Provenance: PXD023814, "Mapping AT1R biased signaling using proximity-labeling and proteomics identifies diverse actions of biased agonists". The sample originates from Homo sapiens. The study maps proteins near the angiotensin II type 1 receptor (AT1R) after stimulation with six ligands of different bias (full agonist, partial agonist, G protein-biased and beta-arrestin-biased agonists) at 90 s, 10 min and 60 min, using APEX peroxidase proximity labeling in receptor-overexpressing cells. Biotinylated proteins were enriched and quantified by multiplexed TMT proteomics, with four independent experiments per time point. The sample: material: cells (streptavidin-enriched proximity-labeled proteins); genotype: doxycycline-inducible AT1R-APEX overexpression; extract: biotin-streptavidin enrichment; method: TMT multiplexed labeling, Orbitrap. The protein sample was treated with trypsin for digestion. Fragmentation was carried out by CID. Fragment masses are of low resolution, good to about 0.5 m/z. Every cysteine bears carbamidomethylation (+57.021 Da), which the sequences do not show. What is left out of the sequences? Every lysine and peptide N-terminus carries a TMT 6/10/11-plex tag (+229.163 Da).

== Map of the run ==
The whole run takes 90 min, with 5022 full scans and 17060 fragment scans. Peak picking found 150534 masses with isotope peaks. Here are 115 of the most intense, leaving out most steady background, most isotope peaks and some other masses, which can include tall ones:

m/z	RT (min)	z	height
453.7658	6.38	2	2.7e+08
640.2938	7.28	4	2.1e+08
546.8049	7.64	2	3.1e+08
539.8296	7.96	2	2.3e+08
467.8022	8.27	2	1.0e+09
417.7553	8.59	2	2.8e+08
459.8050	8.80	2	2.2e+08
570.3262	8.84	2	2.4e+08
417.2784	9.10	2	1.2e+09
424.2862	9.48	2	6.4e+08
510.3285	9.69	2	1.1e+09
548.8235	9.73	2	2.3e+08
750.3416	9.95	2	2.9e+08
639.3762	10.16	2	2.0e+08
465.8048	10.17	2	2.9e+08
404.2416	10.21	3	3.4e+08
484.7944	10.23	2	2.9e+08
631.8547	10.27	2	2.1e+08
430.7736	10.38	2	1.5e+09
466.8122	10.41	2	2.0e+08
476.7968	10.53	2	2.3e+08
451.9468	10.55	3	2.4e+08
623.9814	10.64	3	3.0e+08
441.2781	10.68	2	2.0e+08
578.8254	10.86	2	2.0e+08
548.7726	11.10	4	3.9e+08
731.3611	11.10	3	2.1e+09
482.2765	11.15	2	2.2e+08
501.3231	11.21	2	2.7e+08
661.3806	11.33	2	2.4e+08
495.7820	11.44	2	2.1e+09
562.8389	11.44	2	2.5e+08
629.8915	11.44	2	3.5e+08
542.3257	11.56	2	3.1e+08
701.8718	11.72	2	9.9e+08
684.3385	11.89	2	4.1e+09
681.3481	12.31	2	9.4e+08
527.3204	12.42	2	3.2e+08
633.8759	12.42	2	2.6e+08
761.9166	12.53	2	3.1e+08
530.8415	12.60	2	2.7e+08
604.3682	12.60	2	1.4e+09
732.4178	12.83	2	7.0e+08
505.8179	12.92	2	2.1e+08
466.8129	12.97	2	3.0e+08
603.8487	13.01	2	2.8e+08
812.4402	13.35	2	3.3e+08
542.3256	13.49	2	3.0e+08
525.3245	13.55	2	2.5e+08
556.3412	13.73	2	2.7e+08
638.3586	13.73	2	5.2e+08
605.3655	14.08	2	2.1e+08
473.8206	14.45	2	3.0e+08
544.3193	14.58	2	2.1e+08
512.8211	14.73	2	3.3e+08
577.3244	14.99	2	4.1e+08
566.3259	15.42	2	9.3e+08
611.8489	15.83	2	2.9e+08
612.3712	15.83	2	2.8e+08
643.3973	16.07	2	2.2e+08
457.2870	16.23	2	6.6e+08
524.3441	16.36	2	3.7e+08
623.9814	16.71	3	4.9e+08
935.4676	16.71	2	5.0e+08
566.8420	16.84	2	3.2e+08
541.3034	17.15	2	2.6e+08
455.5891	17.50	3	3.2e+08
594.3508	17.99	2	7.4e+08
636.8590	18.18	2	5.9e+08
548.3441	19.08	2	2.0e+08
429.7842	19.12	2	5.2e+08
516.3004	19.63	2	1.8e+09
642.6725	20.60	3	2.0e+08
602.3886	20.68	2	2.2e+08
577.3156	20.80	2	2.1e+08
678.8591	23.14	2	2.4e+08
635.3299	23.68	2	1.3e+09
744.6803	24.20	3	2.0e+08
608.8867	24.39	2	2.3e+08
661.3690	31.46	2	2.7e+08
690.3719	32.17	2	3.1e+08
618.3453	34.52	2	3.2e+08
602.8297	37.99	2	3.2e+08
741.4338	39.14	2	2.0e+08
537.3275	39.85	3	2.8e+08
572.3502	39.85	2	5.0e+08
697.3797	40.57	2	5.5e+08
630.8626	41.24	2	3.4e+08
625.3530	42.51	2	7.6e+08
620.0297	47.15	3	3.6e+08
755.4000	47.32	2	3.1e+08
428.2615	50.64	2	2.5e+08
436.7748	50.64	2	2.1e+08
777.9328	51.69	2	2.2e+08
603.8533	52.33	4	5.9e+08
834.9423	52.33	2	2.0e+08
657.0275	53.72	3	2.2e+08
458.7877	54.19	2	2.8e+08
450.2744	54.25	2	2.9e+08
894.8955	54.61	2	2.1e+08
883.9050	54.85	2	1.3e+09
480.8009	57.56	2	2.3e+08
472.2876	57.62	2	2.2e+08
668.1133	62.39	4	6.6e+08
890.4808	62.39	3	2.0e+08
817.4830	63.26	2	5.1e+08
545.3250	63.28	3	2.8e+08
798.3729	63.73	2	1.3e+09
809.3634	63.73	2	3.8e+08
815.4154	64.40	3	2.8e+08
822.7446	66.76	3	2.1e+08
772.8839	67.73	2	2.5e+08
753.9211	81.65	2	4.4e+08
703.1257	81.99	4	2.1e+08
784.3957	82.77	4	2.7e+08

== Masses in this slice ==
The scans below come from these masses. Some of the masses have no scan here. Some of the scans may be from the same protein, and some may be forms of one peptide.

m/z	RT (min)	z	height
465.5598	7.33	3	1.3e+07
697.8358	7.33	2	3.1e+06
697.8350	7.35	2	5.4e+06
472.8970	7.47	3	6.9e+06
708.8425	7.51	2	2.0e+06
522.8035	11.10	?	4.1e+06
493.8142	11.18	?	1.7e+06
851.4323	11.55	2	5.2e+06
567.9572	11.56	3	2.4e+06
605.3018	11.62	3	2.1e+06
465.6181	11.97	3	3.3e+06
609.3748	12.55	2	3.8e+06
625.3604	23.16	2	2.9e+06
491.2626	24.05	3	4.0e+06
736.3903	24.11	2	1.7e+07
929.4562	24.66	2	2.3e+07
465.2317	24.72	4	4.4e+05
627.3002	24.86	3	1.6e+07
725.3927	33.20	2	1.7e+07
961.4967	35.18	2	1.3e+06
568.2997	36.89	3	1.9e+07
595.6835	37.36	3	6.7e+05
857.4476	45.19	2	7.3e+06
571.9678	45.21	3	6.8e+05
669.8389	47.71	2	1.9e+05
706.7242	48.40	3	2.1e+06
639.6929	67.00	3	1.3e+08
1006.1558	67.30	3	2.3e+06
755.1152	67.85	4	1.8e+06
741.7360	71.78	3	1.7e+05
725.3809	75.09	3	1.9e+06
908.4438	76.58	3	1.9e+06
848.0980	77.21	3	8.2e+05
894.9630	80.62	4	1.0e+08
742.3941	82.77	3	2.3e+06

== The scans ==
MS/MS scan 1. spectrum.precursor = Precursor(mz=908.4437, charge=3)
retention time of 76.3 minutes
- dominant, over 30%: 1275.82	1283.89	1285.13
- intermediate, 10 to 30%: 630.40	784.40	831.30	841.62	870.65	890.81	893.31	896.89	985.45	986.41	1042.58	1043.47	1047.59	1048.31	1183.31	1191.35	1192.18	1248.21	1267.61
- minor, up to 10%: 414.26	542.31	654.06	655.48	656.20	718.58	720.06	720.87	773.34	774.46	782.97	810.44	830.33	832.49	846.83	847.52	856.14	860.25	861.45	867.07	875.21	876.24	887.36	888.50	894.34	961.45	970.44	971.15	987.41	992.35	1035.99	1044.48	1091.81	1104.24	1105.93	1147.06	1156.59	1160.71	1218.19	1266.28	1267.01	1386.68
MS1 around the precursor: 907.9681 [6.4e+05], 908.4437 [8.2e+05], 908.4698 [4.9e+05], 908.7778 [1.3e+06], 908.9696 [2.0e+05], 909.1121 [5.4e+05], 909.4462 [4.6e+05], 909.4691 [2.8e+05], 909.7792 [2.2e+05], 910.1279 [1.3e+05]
Peak annotations: {"414.26": "b2", "542.31": "b3", "630.40": "y5", "655.48": "b4", "782.97": "b11^2", "841.62": "y14^2", "896.89": "y15-H2O^2", "961.45": "y16-H2O^2", "970.44": "y16^2", "1042.58": "b7", "1043.47": "b7 isotope", "1047.59": "b16^2", "1091.81": "y18^2", "1104.24": "b17^2", "1160.71": "b18^2", "1191.35": "y20^2", "1266.28": "b20-H2O^2", "1267.61": "b9-NH3"}
Match: IAQLEEELEEEQGNTELINDR plus a sodium ion in place of a proton (+21.982 Da), site not determined [40%]
Source protein: Myosin-9 (MYH9, P35579), if the peptide is right

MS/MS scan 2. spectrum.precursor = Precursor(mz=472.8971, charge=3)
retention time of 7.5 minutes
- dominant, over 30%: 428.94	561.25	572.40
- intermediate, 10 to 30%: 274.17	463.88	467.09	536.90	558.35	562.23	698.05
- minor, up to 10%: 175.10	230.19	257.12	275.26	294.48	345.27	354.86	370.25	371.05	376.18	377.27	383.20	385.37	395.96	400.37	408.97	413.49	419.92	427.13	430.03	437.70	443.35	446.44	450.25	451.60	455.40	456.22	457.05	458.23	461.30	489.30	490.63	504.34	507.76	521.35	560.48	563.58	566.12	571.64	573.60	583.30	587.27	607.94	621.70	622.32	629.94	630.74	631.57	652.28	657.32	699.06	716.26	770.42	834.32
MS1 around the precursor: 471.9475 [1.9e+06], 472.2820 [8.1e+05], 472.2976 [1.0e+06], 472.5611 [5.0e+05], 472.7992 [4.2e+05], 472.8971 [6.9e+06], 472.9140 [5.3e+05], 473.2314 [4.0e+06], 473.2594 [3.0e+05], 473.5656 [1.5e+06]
Peak annotations: {"175.10": "y1", "274.17": "y2", "345.27": "b1", "428.94": "y8^2", "467.09": "prec-H2O^3", "536.90": "y10^2", "561.25": "b3", "562.23": "b3 isotope", "572.40": "b9^2", "583.30": "y5"}
Match: DTDSSVASEVR with a sodium ion in place of a proton (+21.982 Da); the site is not settled [90%]
Source protein: Lipolysis-stimulated lipoprotein receptor (LSR, Q86X29)

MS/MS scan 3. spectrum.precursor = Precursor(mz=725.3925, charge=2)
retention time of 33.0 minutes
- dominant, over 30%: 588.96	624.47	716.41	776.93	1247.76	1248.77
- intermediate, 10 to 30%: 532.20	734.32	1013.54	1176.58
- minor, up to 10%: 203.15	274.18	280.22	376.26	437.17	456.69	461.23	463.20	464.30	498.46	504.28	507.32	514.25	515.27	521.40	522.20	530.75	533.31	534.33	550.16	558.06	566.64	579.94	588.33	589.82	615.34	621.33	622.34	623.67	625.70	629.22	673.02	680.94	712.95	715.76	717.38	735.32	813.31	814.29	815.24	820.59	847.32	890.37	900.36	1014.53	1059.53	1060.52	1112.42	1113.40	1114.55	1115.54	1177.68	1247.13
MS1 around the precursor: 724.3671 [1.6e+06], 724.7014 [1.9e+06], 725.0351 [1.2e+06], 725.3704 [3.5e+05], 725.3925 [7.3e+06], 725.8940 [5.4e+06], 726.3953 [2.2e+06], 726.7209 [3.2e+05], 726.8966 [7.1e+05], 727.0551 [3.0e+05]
Peak annotations: {"203.15": "y2", "274.18": "y3", "437.17": "y4", "532.20": "y5-H2O or a4", "734.32": "y7", "735.32": "y7 isotope", "813.31": "b7", "900.36": "b8", "1013.54": "b9", "1014.53": "b9 isotope", "1176.58": "b10", "1177.68": "b10 isotope", "1247.76": "b11", "1248.77": "b11 isotope"}
Match: AATSGVPSIYAPS [99%]
Source protein: Lipolysis-stimulated lipoprotein receptor (LSR, Q86X29)

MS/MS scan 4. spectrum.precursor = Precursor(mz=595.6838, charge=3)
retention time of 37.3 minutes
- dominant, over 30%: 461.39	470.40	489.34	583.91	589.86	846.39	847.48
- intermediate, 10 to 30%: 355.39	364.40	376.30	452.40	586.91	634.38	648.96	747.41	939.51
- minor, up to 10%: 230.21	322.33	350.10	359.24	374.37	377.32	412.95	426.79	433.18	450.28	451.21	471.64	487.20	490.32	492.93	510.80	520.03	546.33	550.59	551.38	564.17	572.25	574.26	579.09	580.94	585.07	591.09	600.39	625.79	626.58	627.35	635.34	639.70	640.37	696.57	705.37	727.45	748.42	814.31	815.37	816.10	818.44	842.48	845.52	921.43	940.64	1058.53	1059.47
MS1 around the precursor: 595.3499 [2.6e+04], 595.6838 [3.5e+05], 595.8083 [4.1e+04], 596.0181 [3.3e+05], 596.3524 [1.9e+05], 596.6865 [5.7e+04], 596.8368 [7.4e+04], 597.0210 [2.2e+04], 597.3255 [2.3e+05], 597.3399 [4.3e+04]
Peak annotations: {"364.40": "y4^2", "376.30": "y1", "377.32": "y1 isotope", "461.39": "y6-H2O^2", "470.40": "y6^2", "487.20": "b2", "489.34": "y2", "490.32": "y2 isotope", "589.86": "prec-H2O^3", "634.38": "b3", "635.34": "b3 isotope", "648.96": "b9^2", "696.57": "b10-H2O^2", "727.45": "y4", "747.41": "b4", "748.42": "b4 isotope", "842.48": "y5", "846.39": "b5", "847.48": "b5 isotope", "939.51": "y6", "940.64": "y6 isotope", "1058.53": "b7", "1059.47": "b7 isotope"}
Match: EQFLVPDHTIK [99%]
Source protein: Glucose-induced degradation protein 4 homolog (GID4, Q8IVV7)

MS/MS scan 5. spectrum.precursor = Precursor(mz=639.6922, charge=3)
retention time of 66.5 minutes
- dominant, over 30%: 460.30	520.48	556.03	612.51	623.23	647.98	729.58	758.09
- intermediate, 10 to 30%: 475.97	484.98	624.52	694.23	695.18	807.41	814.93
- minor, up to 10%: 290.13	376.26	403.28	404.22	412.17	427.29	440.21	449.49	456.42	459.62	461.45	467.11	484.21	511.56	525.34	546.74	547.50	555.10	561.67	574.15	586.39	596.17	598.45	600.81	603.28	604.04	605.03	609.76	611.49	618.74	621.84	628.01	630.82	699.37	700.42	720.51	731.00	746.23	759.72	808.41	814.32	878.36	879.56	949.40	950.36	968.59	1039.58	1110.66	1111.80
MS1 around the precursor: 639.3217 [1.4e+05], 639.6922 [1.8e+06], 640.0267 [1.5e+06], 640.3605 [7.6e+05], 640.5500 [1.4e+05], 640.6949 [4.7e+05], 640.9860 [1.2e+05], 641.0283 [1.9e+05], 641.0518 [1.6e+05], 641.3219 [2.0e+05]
Peak annotations: {"290.13": "y2", "403.28": "y3", "460.30": "y4", "461.45": "y4 isotope", "484.98": "b7^2", "511.56": "b8-H2O^2", "520.48": "b8^2", "546.74": "b9-H2O^2", "556.03": "b9^2", "600.81": "y12-H2O^2", "603.28": "b10-H2O^2", "609.76": "y12^2", "612.51": "b10^2", "623.23": "y5", "647.98": "b11^2", "694.23": "y6", "695.18": "y6 isotope", "699.37": "b4", "700.42": "b4 isotope", "729.58": "b12^2", "758.09": "b13^2", "807.41": "y7", "808.41": "y7 isotope", "814.93": "b14^2", "878.36": "y8", "949.40": "y9", "950.36": "y9 isotope", "1110.66": "b9", "1111.80": "b9 isotope"}
Match: IINEPTAAAIAYGLDR [99%]
Source protein: Heat shock 70 kDa protein 1A (HSPA1A, P0DMV8) (or a close relative)

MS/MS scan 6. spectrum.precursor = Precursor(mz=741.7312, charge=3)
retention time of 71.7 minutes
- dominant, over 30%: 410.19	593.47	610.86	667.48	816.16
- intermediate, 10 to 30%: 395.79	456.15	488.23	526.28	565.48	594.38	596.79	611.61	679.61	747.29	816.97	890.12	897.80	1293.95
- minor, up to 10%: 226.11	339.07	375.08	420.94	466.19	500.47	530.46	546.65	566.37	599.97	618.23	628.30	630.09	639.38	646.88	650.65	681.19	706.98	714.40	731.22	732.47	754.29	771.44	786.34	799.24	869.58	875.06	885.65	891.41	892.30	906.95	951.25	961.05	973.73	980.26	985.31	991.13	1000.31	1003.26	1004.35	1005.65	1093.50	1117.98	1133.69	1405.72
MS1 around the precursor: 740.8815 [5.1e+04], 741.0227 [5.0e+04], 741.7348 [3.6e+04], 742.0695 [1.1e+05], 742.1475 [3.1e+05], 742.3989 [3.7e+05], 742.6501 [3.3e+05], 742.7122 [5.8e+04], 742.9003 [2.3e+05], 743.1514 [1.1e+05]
Peak annotations: {"410.19": "b5^2", "456.15": "b2", "466.19": "b6^2", "488.23": "y4", "546.65": "b7^2", "565.48": "a3", "593.47": "b3", "594.38": "b3 isotope", "610.86": "b8^2", "646.88": "y10^2", "667.48": "b9^2", "747.29": "b10^2", "816.16": "y13^2", "890.12": "y7", "1003.26": "y8", "1405.72": "y11"}
Match: LIHPQLCELCIEALER [99%]
Source protein: BLOC-3 complex member HPS1 (HPS1, Q92902)

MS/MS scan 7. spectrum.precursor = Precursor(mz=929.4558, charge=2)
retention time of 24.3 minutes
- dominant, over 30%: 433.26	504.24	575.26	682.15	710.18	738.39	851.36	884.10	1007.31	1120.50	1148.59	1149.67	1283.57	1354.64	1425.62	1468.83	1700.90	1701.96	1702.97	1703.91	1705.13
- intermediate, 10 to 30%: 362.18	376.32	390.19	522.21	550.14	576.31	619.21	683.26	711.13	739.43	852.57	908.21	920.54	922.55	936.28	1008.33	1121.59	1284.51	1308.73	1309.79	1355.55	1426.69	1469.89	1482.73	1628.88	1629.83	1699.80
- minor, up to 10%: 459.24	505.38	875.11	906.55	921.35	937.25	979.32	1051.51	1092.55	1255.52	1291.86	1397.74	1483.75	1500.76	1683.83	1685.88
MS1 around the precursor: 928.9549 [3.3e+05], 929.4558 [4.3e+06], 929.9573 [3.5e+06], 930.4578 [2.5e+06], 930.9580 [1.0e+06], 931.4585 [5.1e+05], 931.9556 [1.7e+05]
Peak annotations: {"362.18": "a1", "376.32": "y1", "390.19": "b1", "433.26": "y2", "504.24": "y3", "505.38": "y3 isotope", "522.21": "a2", "550.14": "b2", "575.26": "y4", "576.31": "y4 isotope", "682.15": "a3", "710.18": "b3", "711.13": "b3 isotope", "738.39": "y5", "739.43": "y5 isotope", "851.36": "y6", "908.21": "a5", "920.54": "prec-H2O^2", "922.55": "y7", "936.28": "b5", "937.25": "b5 isotope", "979.32": "a6", "1007.31": "b6", "1008.33": "b6 isotope", "1051.51": "y8", "1120.50": "b7", "1121.59": "b7 isotope", "1148.59": "y9", "1149.67": "y9 isotope", "1255.52": "a8", "1283.57": "b8", "1284.51": "b8 isotope", "1308.73": "y10", "1309.79": "y10 isotope", "1354.64": "b9", "1355.55": "b9 isotope", "1397.74": "a10", "1425.62": "b10", "1426.69": "b10 isotope", "1468.83": "y11", "1469.89": "y11 isotope", "1482.73": "b11", "1483.75": "b11 isotope"}
Match: CCCPEALYAAGK [99%]
Source protein: Lipolysis-stimulated lipoprotein receptor (LSR, Q86X29)

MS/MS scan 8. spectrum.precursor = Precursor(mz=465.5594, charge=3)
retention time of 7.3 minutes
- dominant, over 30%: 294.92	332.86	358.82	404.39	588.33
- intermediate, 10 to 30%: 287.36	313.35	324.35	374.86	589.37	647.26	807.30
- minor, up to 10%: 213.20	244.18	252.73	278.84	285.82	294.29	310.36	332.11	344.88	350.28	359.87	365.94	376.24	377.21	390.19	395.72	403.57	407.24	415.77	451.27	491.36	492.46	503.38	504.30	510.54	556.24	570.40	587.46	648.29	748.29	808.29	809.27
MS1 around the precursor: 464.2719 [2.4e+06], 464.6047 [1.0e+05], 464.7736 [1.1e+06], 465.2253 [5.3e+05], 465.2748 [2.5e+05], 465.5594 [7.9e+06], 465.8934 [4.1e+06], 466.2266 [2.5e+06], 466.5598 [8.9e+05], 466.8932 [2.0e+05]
Peak annotations: {"294.92": "y3^2", "324.35": "b3^2", "374.86": "y4^2", "376.24": "y1", "377.21": "y1 isotope", "390.19": "b1", "404.39": "b4^2", "491.36": "y2", "492.46": "y2 isotope", "503.38": "y6^2", "570.40": "y3-H2O", "588.33": "y3", "589.37": "y3 isotope", "647.26": "b3", "648.29": "b3 isotope", "748.29": "y4", "807.30": "b4", "808.29": "b4 isotope"}
Match: CPCCPDK [99%]
Source protein: Lipolysis-stimulated lipoprotein receptor (LSR, Q86X29)

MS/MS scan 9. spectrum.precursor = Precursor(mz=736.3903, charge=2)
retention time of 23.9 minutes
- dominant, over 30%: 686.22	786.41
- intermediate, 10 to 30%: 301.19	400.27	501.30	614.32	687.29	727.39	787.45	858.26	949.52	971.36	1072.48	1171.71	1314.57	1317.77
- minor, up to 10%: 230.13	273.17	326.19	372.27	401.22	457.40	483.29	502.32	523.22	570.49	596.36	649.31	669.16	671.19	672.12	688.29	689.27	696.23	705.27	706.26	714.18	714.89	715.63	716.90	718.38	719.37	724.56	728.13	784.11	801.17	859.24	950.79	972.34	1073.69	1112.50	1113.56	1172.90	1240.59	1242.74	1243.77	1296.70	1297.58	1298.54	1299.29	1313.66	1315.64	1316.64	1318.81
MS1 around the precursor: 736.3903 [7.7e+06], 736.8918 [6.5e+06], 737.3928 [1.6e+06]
Peak annotations: {"273.17": "a1", "301.19": "b1", "372.27": "a2", "400.27": "b2", "401.22": "b2 isotope", "483.29": "b3-H2O", "501.30": "b3", "502.32": "b3 isotope", "523.22": "y4", "596.36": "b4-H2O", "614.32": "b4", "686.22": "y5", "687.29": "y5 isotope", "727.39": "prec-H2O^2", "786.41": "b6", "787.45": "b6 isotope", "801.17": "y6", "858.26": "y7", "859.24": "y7 isotope", "949.52": "b7", "971.36": "y8", "972.34": "y8 isotope", "1072.48": "y9", "1112.50": "b8", "1113.56": "b8 isotope", "1171.71": "y10", "1172.90": "y10 isotope", "1240.59": "b9", "1297.58": "b10", "1298.54": "b10 isotope"}
Match: AVTLGDYYQGR [99%]
Source protein: Lipolysis-stimulated lipoprotein receptor (LSR, Q86X29)

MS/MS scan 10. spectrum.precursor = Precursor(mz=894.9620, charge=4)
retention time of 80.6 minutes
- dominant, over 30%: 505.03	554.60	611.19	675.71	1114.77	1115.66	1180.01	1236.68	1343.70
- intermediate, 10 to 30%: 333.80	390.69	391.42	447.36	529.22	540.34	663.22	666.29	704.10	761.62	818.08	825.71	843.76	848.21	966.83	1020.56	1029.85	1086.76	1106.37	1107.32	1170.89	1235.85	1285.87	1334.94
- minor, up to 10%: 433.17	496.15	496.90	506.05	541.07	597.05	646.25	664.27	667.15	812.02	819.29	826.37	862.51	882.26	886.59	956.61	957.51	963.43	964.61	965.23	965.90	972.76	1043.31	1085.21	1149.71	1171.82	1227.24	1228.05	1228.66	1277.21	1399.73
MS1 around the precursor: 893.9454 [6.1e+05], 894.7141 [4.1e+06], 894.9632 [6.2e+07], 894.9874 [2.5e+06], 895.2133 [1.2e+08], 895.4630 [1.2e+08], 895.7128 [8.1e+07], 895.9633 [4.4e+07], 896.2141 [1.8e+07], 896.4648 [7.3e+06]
Peak annotations: none
Match: no reliable match

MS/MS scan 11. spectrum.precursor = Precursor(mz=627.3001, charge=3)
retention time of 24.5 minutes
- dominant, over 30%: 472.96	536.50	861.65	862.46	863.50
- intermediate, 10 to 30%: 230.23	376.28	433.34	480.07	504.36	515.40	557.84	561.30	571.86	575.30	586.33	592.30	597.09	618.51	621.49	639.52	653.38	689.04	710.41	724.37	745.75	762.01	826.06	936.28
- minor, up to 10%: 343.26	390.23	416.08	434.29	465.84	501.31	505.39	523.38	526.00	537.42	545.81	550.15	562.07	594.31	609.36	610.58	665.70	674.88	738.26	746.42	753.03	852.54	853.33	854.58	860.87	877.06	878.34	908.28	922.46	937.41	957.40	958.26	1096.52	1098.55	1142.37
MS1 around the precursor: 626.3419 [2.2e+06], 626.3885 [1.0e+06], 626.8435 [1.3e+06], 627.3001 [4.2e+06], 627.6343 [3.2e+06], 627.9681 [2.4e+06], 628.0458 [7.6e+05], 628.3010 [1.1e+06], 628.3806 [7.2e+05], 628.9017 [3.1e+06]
Peak annotations: {"376.28": "y1", "390.23": "b1", "433.34": "y2", "434.29": "y2 isotope", "504.36": "y3", "505.39": "y3 isotope", "515.40": "b6^2", "550.15": "b2", "571.86": "b7^2", "575.30": "y4", "621.49": "prec-H2O^3", "653.38": "b8^2", "689.04": "b9^2", "710.41": "b3", "724.37": "b10^2", "745.75": "y11^2", "753.03": "b11^2", "922.46": "y7", "958.26": "b5", "1142.37": "b7"}
Match: CCCPEALYAAGK, carrying a sodium ion in place of a proton (+21.982 Da) at an undetermined site [40%]
Source protein: Lipolysis-stimulated lipoprotein receptor (LSR, Q86X29), if the peptide is right

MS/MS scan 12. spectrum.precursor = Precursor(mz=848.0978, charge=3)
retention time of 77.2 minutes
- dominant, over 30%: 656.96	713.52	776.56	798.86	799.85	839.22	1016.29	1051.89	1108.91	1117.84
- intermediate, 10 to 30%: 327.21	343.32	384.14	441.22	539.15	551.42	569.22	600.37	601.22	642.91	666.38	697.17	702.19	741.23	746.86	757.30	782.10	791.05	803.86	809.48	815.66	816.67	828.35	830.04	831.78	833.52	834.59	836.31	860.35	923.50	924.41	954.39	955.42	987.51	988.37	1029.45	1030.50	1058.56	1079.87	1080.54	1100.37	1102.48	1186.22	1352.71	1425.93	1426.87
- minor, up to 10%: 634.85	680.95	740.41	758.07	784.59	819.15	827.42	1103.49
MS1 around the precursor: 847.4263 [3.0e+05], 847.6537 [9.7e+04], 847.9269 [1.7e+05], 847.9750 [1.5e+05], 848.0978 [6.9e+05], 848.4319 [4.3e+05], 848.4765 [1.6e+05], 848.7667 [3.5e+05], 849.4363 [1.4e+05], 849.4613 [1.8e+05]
Peak annotations: {"327.21": "y4", "384.14": "y5", "441.22": "y6", "569.22": "y8", "656.96": "b9^2", "697.17": "y9", "713.52": "b10^2", "757.30": "b11^2", "776.56": "b12-H2O^2", "828.35": "b5", "860.35": "y10", "923.50": "b14^2", "987.51": "b15^2", "988.37": "b6", "1016.29": "b16^2", "1030.50": "y12", "1051.89": "b17^2", "1080.54": "b18^2", "1102.48": "b7", "1103.49": "b7 isotope", "1108.91": "b19^2", "1425.93": "b10", "1426.87": "b10 isotope"}
Match: ELEQVCNPIISGLYQGAGGPGPG [90%]
Source protein: Heat shock 70 kDa protein 1A (HSPA1A, P0DMV8)

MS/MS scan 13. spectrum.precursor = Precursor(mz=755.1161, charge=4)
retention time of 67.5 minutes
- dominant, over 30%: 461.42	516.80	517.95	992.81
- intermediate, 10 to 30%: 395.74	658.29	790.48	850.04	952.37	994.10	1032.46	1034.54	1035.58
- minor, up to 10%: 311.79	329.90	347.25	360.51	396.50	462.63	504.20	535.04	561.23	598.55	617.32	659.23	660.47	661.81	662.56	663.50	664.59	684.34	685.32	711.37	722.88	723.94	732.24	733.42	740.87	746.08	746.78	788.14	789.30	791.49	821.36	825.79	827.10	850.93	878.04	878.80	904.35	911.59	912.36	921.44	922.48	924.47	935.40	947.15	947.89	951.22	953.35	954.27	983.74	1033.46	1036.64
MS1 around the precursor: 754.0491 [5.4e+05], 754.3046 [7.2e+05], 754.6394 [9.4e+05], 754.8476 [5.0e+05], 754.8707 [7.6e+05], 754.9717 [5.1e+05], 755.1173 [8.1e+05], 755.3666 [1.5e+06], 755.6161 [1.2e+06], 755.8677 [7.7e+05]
Peak annotations: {"395.74": "b6^2", "461.42": "b7^2", "504.20": "y4", "516.80": "y10^2", "517.95": "b8^2", "561.23": "y5", "658.29": "y6", "659.23": "y6 isotope", "684.34": "y13^2", "790.48": "b6", "791.49": "b6 isotope", "821.36": "y7", "850.04": "y16^2", "921.44": "b7", "922.48": "b7 isotope", "935.40": "y9", "992.81": "y19^2", "1032.46": "y10", "1033.46": "y10 isotope", "1034.54": "b8", "1035.58": "b8 isotope"}
Match: TPPPPAMIPMGPAYN[Deamidated]GYPGGYPGDVDR [85%]
Source protein: Lipolysis-stimulated lipoprotein receptor (LSR, Q86X29)

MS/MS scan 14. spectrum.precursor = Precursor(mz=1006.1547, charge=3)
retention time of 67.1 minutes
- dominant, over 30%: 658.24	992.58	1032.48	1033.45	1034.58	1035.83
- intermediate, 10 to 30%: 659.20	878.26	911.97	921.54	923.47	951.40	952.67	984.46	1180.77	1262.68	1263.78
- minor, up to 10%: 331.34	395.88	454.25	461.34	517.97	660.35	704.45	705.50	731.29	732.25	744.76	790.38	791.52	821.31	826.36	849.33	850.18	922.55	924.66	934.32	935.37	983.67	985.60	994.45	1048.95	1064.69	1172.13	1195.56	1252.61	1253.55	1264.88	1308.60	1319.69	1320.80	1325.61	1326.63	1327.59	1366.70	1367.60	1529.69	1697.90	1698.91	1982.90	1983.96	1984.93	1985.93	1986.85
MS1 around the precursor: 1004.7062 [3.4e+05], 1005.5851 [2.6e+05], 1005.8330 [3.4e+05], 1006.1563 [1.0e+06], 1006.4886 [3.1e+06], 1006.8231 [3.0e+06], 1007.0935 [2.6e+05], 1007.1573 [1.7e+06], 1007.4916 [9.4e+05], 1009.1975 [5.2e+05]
Against scan 13, the neutral mass is about 0.99 Da lighter. Shared peaks include that scan's b6, b7, b7^2, b8, y6, y7 and y10.
Peak annotations: {"331.34": "b1", "461.34": "b7^2", "658.24": "y6", "659.20": "y6 isotope", "790.38": "b6", "791.52": "b6 isotope", "821.31": "y7", "826.36": "b14^2", "849.33": "y16^2", "878.26": "y8 or y17^2", "921.54": "b7", "922.55": "b7 isotope", "984.46": "b17-H2O^2 or b17-NH3^2", "1032.48": "y10", "1033.45": "y10 isotope", "1034.58": "b8", "1048.95": "y20^2", "1195.56": "y11", "1252.61": "y12", "1253.55": "y12 isotope", "1262.68": "b10", "1263.78": "b10 isotope", "1319.69": "b11", "1366.70": "y13", "1367.60": "y13 isotope", "1529.69": "y14", "1982.90": "y19"}
Match: TPPPPAMIPMGPAYNGYPGGYPGDVDR [99%]
Source protein: Lipolysis-stimulated lipoprotein receptor (LSR, Q86X29)

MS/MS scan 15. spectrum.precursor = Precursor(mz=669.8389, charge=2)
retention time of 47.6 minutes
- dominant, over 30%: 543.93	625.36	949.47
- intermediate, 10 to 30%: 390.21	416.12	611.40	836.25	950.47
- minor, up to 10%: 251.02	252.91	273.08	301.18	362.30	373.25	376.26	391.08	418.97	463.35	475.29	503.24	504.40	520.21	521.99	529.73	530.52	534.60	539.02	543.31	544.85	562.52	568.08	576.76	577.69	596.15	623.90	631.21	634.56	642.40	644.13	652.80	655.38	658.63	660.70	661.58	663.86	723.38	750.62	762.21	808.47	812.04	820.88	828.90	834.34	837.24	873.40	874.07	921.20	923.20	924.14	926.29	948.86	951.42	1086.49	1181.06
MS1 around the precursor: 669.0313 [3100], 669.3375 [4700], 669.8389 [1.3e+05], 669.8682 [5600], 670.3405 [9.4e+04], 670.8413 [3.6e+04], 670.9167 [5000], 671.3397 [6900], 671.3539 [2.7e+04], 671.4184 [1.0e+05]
Peak annotations: {"252.91": "y2", "273.08": "a1", "301.18": "b1", "390.21": "y3", "391.08": "y3 isotope", "416.12": "b2", "503.24": "y4", "543.93": "b7^2", "625.36": "b8^2", "660.70": "prec-H2O^2", "836.25": "b5", "837.24": "b5 isotope", "949.47": "b6", "950.47": "b6 isotope", "1086.49": "b7"}
Match: ADFCIIHYA [99%]
Source protein: Myosin-9 (MYH9, P35579) (or a close relative)

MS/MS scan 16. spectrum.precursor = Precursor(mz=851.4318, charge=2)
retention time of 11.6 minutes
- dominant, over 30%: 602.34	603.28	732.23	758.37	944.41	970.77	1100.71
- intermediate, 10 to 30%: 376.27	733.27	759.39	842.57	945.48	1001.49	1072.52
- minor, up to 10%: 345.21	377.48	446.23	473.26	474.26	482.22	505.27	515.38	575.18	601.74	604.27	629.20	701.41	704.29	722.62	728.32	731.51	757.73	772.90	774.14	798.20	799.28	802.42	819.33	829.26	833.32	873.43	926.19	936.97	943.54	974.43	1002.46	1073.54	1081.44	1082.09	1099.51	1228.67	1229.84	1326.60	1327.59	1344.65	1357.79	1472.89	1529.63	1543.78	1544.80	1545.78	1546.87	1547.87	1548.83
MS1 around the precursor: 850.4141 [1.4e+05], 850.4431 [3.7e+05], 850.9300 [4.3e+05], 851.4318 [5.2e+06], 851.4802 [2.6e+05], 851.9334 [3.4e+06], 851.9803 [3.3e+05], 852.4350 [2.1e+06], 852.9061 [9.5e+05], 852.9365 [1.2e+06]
Peak annotations: {"345.21": "b1", "376.27": "y1", "446.23": "a2", "474.26": "b2", "505.27": "y2", "602.34": "y3", "701.41": "y4", "704.29": "a4", "732.23": "b4", "733.27": "b4 isotope", "758.37": "y5", "759.39": "y5 isotope", "829.26": "b5", "842.57": "prec-H2O^2", "873.43": "y6", "944.41": "b6", "945.48": "b6 isotope", "970.77": "y7", "1001.49": "b7", "1002.46": "b7 isotope", "1072.52": "a8", "1099.51": "y8", "1228.67": "y9", "1229.84": "y9 isotope", "1326.60": "b10", "1327.59": "b10 isotope", "1357.79": "y10"}
Match: DEEEPDGVPEK [99%]
Source protein: PRKC apoptosis WT1 regulator protein (PAWR, Q96IZ0)

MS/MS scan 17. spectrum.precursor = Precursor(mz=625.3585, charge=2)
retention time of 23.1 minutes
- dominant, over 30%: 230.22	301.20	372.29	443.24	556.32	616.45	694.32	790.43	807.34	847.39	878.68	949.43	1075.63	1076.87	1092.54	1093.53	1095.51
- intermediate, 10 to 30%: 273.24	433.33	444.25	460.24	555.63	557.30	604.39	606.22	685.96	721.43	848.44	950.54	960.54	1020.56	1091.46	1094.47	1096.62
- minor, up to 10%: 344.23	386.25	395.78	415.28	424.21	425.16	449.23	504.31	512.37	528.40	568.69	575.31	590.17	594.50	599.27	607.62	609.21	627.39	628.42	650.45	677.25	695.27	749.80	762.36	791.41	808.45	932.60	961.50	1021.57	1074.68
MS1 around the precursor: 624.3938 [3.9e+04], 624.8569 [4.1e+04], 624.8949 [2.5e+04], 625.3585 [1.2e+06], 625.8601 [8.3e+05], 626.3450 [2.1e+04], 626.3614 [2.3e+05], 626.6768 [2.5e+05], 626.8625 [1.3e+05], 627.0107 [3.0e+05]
Relative to scan 5, the neutral mass is about 667.35 Da lighter. The peaks in common include scan 5's y4, y6, y7 and y9. Shifted by that mass: scan 5's b9 to 443.24 (b3 here).
Peak annotations: {"273.24": "a1", "301.20": "b1", "344.23": "a2", "372.29": "b2", "386.25": "y3-NH3", "415.28": "a3", "425.16": "b3-H2O", "443.24": "b3", "444.25": "b3 isotope", "460.24": "y4", "528.40": "a4", "556.32": "b4", "557.30": "b4 isotope", "606.22": "y5-NH3", "616.45": "prec-H2O^2", "627.39": "b5", "677.25": "y6-NH3", "694.32": "y6", "695.27": "y6 isotope", "762.36": "a6", "790.43": "b6", "791.41": "b6 isotope", "807.34": "y7", "808.45": "y7 isotope", "847.39": "b7", "848.44": "b7 isotope", "949.43": "y9", "950.54": "y9 isotope", "960.54": "b8", "961.50": "b8 isotope", "1075.63": "b9"}
Match: AAAIAYGLDR [99%]
Source protein: Heat shock 70 kDa protein 1A (HSPA1A, P0DMV8) (or a close relative)

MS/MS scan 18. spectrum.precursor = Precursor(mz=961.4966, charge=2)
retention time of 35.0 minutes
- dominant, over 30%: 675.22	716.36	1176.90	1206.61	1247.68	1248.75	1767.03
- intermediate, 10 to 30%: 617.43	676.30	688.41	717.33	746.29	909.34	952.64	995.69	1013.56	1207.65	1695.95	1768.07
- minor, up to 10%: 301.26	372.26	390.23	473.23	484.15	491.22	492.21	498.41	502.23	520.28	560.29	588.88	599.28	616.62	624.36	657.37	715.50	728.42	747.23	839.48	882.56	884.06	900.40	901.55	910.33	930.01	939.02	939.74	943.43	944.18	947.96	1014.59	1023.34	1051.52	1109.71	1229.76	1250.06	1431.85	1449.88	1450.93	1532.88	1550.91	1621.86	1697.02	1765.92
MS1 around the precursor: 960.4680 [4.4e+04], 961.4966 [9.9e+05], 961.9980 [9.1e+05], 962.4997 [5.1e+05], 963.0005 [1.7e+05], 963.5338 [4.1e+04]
Relative to scan 3, the neutral mass is about 472.21 Da heavier. Recurring here: scan 3's b8, b9 and b11. Shifted by that mass: that scan's y2 to 675.22 (y6 here), y3 to 746.29 (y7 here), y4 to 909.34 (y8 here), y7 to 1206.61 (y11 here).
Peak annotations: {"301.26": "b1", "372.26": "b2", "390.23": "y3", "491.22": "y4", "560.29": "b4", "599.28": "b5-H2O", "617.43": "b5", "657.37": "y6-H2O", "675.22": "y6", "676.30": "y6 isotope", "688.41": "a6", "716.36": "b6", "717.33": "b6 isotope", "728.42": "y7-H2O", "746.29": "y7", "747.23": "y7 isotope", "882.56": "b8-H2O", "900.40": "b8", "901.55": "b8 isotope", "909.34": "y8", "910.33": "y8 isotope", "952.64": "prec-H2O^2", "995.69": "b9-H2O", "1013.56": "b9", "1014.59": "b9 isotope", "1206.61": "y11", "1207.65": "y11 isotope", "1229.76": "b11-H2O", "1247.68": "b11", "1248.75": "b11 isotope", "1431.85": "b13", "1532.88": "b14", "1621.86": "y16", "1695.95": "b15", "1697.02": "b15 isotope", "1767.03": "b16", "1768.07": "b16 isotope"}
Match: AATSGVPSIYAPSTYAH [99%]
Source protein: Lipolysis-stimulated lipoprotein receptor (LSR, Q86X29)

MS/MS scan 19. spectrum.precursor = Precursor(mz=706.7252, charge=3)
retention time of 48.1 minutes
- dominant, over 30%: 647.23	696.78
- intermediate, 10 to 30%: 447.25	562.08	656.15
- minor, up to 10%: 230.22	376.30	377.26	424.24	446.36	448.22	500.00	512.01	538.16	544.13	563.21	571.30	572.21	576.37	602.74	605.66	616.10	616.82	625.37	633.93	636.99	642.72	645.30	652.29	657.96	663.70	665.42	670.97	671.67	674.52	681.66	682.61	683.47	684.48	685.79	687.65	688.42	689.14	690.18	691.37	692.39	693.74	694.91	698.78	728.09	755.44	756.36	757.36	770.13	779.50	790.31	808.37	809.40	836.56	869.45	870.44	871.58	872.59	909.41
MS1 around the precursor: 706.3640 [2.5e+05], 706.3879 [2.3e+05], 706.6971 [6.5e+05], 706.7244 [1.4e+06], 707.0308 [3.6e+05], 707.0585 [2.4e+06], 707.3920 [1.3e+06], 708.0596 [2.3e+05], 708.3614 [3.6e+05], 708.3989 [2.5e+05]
Peak annotations: {"376.30": "y1", "377.26": "y1 isotope", "447.25": "y2", "448.22": "y2 isotope", "625.37": "y9^2 or b4-NH3", "647.23": "b10-H2O^2", "656.15": "b10^2", "691.37": "y4-H2O", "692.39": "y4-H2O isotope", "696.78": "b11-H2O^2", "755.44": "b5", "808.37": "y5", "836.56": "b13^2", "869.45": "b6"}
Match: NQVALNPQN[Deamidated]TVFDAK [50%]; else NQVALNPQ[Deamidated]NTVFDAK [25%]; else NQVALN[Deamidated]PQNTVFDAK [20%]; else N[Deamidated]QVALNPQNTVFDAK [5%]
The peaks do not settle the modification site.
Source protein: Heat shock 70 kDa protein 1A (HSPA1A, P0DMV8)

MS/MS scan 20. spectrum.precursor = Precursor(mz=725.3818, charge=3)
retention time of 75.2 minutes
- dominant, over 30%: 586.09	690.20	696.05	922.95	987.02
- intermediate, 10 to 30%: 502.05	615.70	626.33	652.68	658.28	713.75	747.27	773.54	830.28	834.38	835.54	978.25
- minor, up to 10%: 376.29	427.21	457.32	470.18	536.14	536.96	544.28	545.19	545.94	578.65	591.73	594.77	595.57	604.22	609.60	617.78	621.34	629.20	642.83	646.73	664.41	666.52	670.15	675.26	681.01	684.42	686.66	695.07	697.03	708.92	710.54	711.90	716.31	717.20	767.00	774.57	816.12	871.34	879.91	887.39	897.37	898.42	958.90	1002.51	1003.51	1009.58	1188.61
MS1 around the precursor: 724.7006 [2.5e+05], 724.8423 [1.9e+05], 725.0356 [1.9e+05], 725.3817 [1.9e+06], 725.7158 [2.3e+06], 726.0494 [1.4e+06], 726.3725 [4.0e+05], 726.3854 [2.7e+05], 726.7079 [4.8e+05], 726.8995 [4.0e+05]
Peak annotations: {"586.09": "b10-H2O^2", "594.77": "b10^2", "629.20": "y6", "652.68": "b11^2", "747.27": "b5", "773.54": "b13^2", "830.28": "b14^2", "834.38": "b6", "835.54": "b6 isotope", "871.34": "y8", "922.95": "b16^2", "1002.51": "b8", "1003.51": "b8 isotope", "1188.61": "b10"}
Match: IADAFSPASVDNQLNAQLA [90%]
Source protein: Lipolysis-stimulated lipoprotein receptor (LSR, Q86X29)

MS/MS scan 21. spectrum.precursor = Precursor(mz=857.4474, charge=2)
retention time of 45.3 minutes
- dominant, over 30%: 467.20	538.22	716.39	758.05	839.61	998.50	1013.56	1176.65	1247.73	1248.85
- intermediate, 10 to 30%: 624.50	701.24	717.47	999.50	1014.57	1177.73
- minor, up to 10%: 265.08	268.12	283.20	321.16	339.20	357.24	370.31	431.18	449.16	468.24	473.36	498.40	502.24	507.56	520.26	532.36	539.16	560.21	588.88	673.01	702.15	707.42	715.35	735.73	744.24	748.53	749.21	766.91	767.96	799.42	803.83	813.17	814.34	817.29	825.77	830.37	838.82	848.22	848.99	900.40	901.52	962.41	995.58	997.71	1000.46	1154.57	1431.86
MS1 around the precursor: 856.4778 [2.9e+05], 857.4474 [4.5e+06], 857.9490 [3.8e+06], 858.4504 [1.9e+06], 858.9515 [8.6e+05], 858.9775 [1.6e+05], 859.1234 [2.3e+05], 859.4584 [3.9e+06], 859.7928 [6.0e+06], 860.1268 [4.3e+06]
Compared with scan 18, this peptide measures about 208.10 Da lighter. The peaks in common include that scan's b6, b8, b9 and b11. Shifted by that mass: scan 18's y4 to 283.20 (y2 here), y6 to 467.20 (y4 here), y7 to 538.22 (y5 here), y8 to 701.24 (y6 here), y11 to 998.50 (y9 here).
Peak annotations: {"265.08": "y2-H2O", "283.20": "y2", "449.16": "y4-H2O", "467.20": "y4", "468.24": "y4 isotope", "520.26": "y5-H2O", "538.22": "y5", "539.16": "y5 isotope", "701.24": "y6", "702.15": "y6 isotope", "716.39": "b6", "717.47": "b6 isotope", "814.34": "y7", "900.40": "b8", "901.52": "b8 isotope", "995.58": "b9-H2O", "998.50": "y9", "999.50": "y9 isotope", "1013.56": "b9", "1014.57": "b9 isotope", "1176.65": "b10", "1177.73": "b10 isotope", "1247.73": "b11", "1248.85": "b11 isotope"}
Match: AATSGVPSIYAPSTY [99%]
Source protein: Lipolysis-stimulated lipoprotein receptor (LSR, Q86X29)

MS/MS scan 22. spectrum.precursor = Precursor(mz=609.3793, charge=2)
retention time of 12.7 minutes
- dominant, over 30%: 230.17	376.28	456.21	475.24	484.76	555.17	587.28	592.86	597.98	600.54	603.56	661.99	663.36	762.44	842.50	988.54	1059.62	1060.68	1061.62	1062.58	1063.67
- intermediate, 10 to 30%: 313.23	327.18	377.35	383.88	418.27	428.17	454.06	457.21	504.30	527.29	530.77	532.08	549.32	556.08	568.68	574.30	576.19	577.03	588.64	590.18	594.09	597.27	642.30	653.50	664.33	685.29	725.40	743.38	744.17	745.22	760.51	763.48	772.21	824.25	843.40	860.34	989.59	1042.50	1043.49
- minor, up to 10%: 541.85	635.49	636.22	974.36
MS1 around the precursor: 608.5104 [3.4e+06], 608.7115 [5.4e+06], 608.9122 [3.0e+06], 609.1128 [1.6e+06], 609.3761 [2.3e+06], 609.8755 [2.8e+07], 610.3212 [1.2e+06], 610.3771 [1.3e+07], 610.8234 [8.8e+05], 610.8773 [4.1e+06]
Peak annotations: {"327.18": "b1", "376.28": "y1", "377.35": "y1 isotope", "428.17": "a2", "456.21": "b2", "457.21": "b2 isotope", "475.24": "y2", "527.29": "a3", "555.17": "b3", "556.08": "b3 isotope", "576.19": "y3", "600.54": "prec-H2O^2", "642.30": "b4", "663.36": "y4", "664.33": "y4 isotope", "725.40": "b5-H2O", "743.38": "b5", "762.44": "y5", "763.48": "y5 isotope", "842.50": "b6", "843.40": "b6 isotope"}
Match: PEVSTVK [99%]
Source protein: Heat shock 70 kDa protein 12A (HSPA12A, O43301)

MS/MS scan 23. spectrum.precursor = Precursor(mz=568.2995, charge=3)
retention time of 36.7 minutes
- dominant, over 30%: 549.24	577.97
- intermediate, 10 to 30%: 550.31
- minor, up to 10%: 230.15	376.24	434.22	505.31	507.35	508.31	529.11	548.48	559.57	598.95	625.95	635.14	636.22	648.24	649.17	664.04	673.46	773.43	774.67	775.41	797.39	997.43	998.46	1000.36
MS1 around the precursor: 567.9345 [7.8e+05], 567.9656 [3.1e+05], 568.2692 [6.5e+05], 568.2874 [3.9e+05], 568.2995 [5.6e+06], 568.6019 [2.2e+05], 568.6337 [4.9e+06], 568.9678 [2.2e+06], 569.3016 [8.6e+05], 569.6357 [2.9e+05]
Peak annotations: {"376.24": "y1", "434.22": "b2", "507.35": "y2", "508.31": "y2 isotope", "549.24": "b3", "550.31": "b3 isotope", "577.97": "y8^2", "598.95": "b9^2", "635.14": "y9^2"}
Match: FGDPVVQSDMK plus a sodium ion in place of a proton (+21.982 Da), site not determined [90%]
Source protein: Heat shock 70 kDa protein 1A (HSPA1A, P0DMV8)

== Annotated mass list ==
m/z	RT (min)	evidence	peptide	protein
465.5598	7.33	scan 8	CPCCPDK	LSR
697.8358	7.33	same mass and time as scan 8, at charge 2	CPCCPDK	LSR
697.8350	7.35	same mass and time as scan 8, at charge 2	CPCCPDK	LSR
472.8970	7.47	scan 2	DTDSSVASEVR + a sodium ion in place of a proton (+21.982 Da) (site open)	LSR
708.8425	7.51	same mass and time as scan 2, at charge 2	DTDSSVASEVR, carrying a sodium ion in place of a proton (+21.982 Da) at an undetermined site	LSR
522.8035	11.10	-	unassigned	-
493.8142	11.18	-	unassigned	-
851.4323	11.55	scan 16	DEEEPDGVPEK	PAWR
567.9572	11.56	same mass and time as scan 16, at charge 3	DEEEPDGVPEK	PAWR
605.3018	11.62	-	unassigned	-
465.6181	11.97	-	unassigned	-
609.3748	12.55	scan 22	PEVSTVK	HSPA12A
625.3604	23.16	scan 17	AAAIAYGLDR	HSPA1A (or a close relative)
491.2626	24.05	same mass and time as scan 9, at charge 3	AVTLGDYYQGR	LSR
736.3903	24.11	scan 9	AVTLGDYYQGR	LSR
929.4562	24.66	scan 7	CCCPEALYAAGK	LSR
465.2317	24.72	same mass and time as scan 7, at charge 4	CCCPEALYAAGK	LSR
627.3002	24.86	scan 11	CCCPEALYAAGK with a sodium ion in place of a proton (+21.982 Da); the site is not settled (only a guess)	LSR, if the peptide is right
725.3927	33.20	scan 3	AATSGVPSIYAPS	LSR
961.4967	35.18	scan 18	AATSGVPSIYAPSTYAH	LSR
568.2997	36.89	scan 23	FGDPVVQSDMK with a sodium ion in place of a proton (+21.982 Da) (unlocalised)	HSPA1A
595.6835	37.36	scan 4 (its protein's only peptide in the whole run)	EQFLVPDHTIK	GID4 (rests on one peptide)
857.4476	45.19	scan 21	AATSGVPSIYAPSTY	LSR
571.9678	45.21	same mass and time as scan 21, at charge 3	AATSGVPSIYAPSTY	LSR
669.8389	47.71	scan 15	ADFCIIHYA	MYH9 (or a close relative)
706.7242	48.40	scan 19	NQVALNPQN[Deamidated]TVFDAK (site uncertain)	HSPA1A
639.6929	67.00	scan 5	IINEPTAAAIAYGLDR	HSPA1A (or a close relative)
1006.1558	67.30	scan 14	TPPPPAMIPMGPAYNGYPGGYPGDVDR	LSR
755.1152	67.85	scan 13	TPPPPAMIPMGPAYN[Deamidated]GYPGGYPGDVDR	LSR
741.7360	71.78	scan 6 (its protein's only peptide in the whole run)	LIHPQLCELCIEALER	HPS1 (rests on one peptide)
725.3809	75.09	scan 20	IADAFSPASVDNQLNAQLA	LSR
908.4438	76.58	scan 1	IAQLEEELEEEQGNTELINDR plus a sodium ion in place of a proton (+21.982 Da), site not determined (only a guess)	MYH9, if the peptide is right
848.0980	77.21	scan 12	ELEQVCNPIISGLYQGAGGPGPG	HSPA1A
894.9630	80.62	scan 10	unassigned	-
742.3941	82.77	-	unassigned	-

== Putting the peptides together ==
- Scans 2, 3, 7, 8, 9, 13, 14, 18, 20 and 21: 9 peptides of Lipolysis-stimulated lipoprotein receptor (LSR, Q86X29). These scans cover residues 136-154, 183-193, 295-330, 336-362 and 378-388 of its 649 residues. Scan 11 may belong here too.
- Scans 5, 12, 17, 19 and 23: 5 peptides of Heat shock 70 kDa protein 1A (HSPA1A, P0DMV8). These scans cover residues 57-71, 78-88, 172-187 and 598-620 of its 641 residues. 2 of the peptides could also come from a close relative.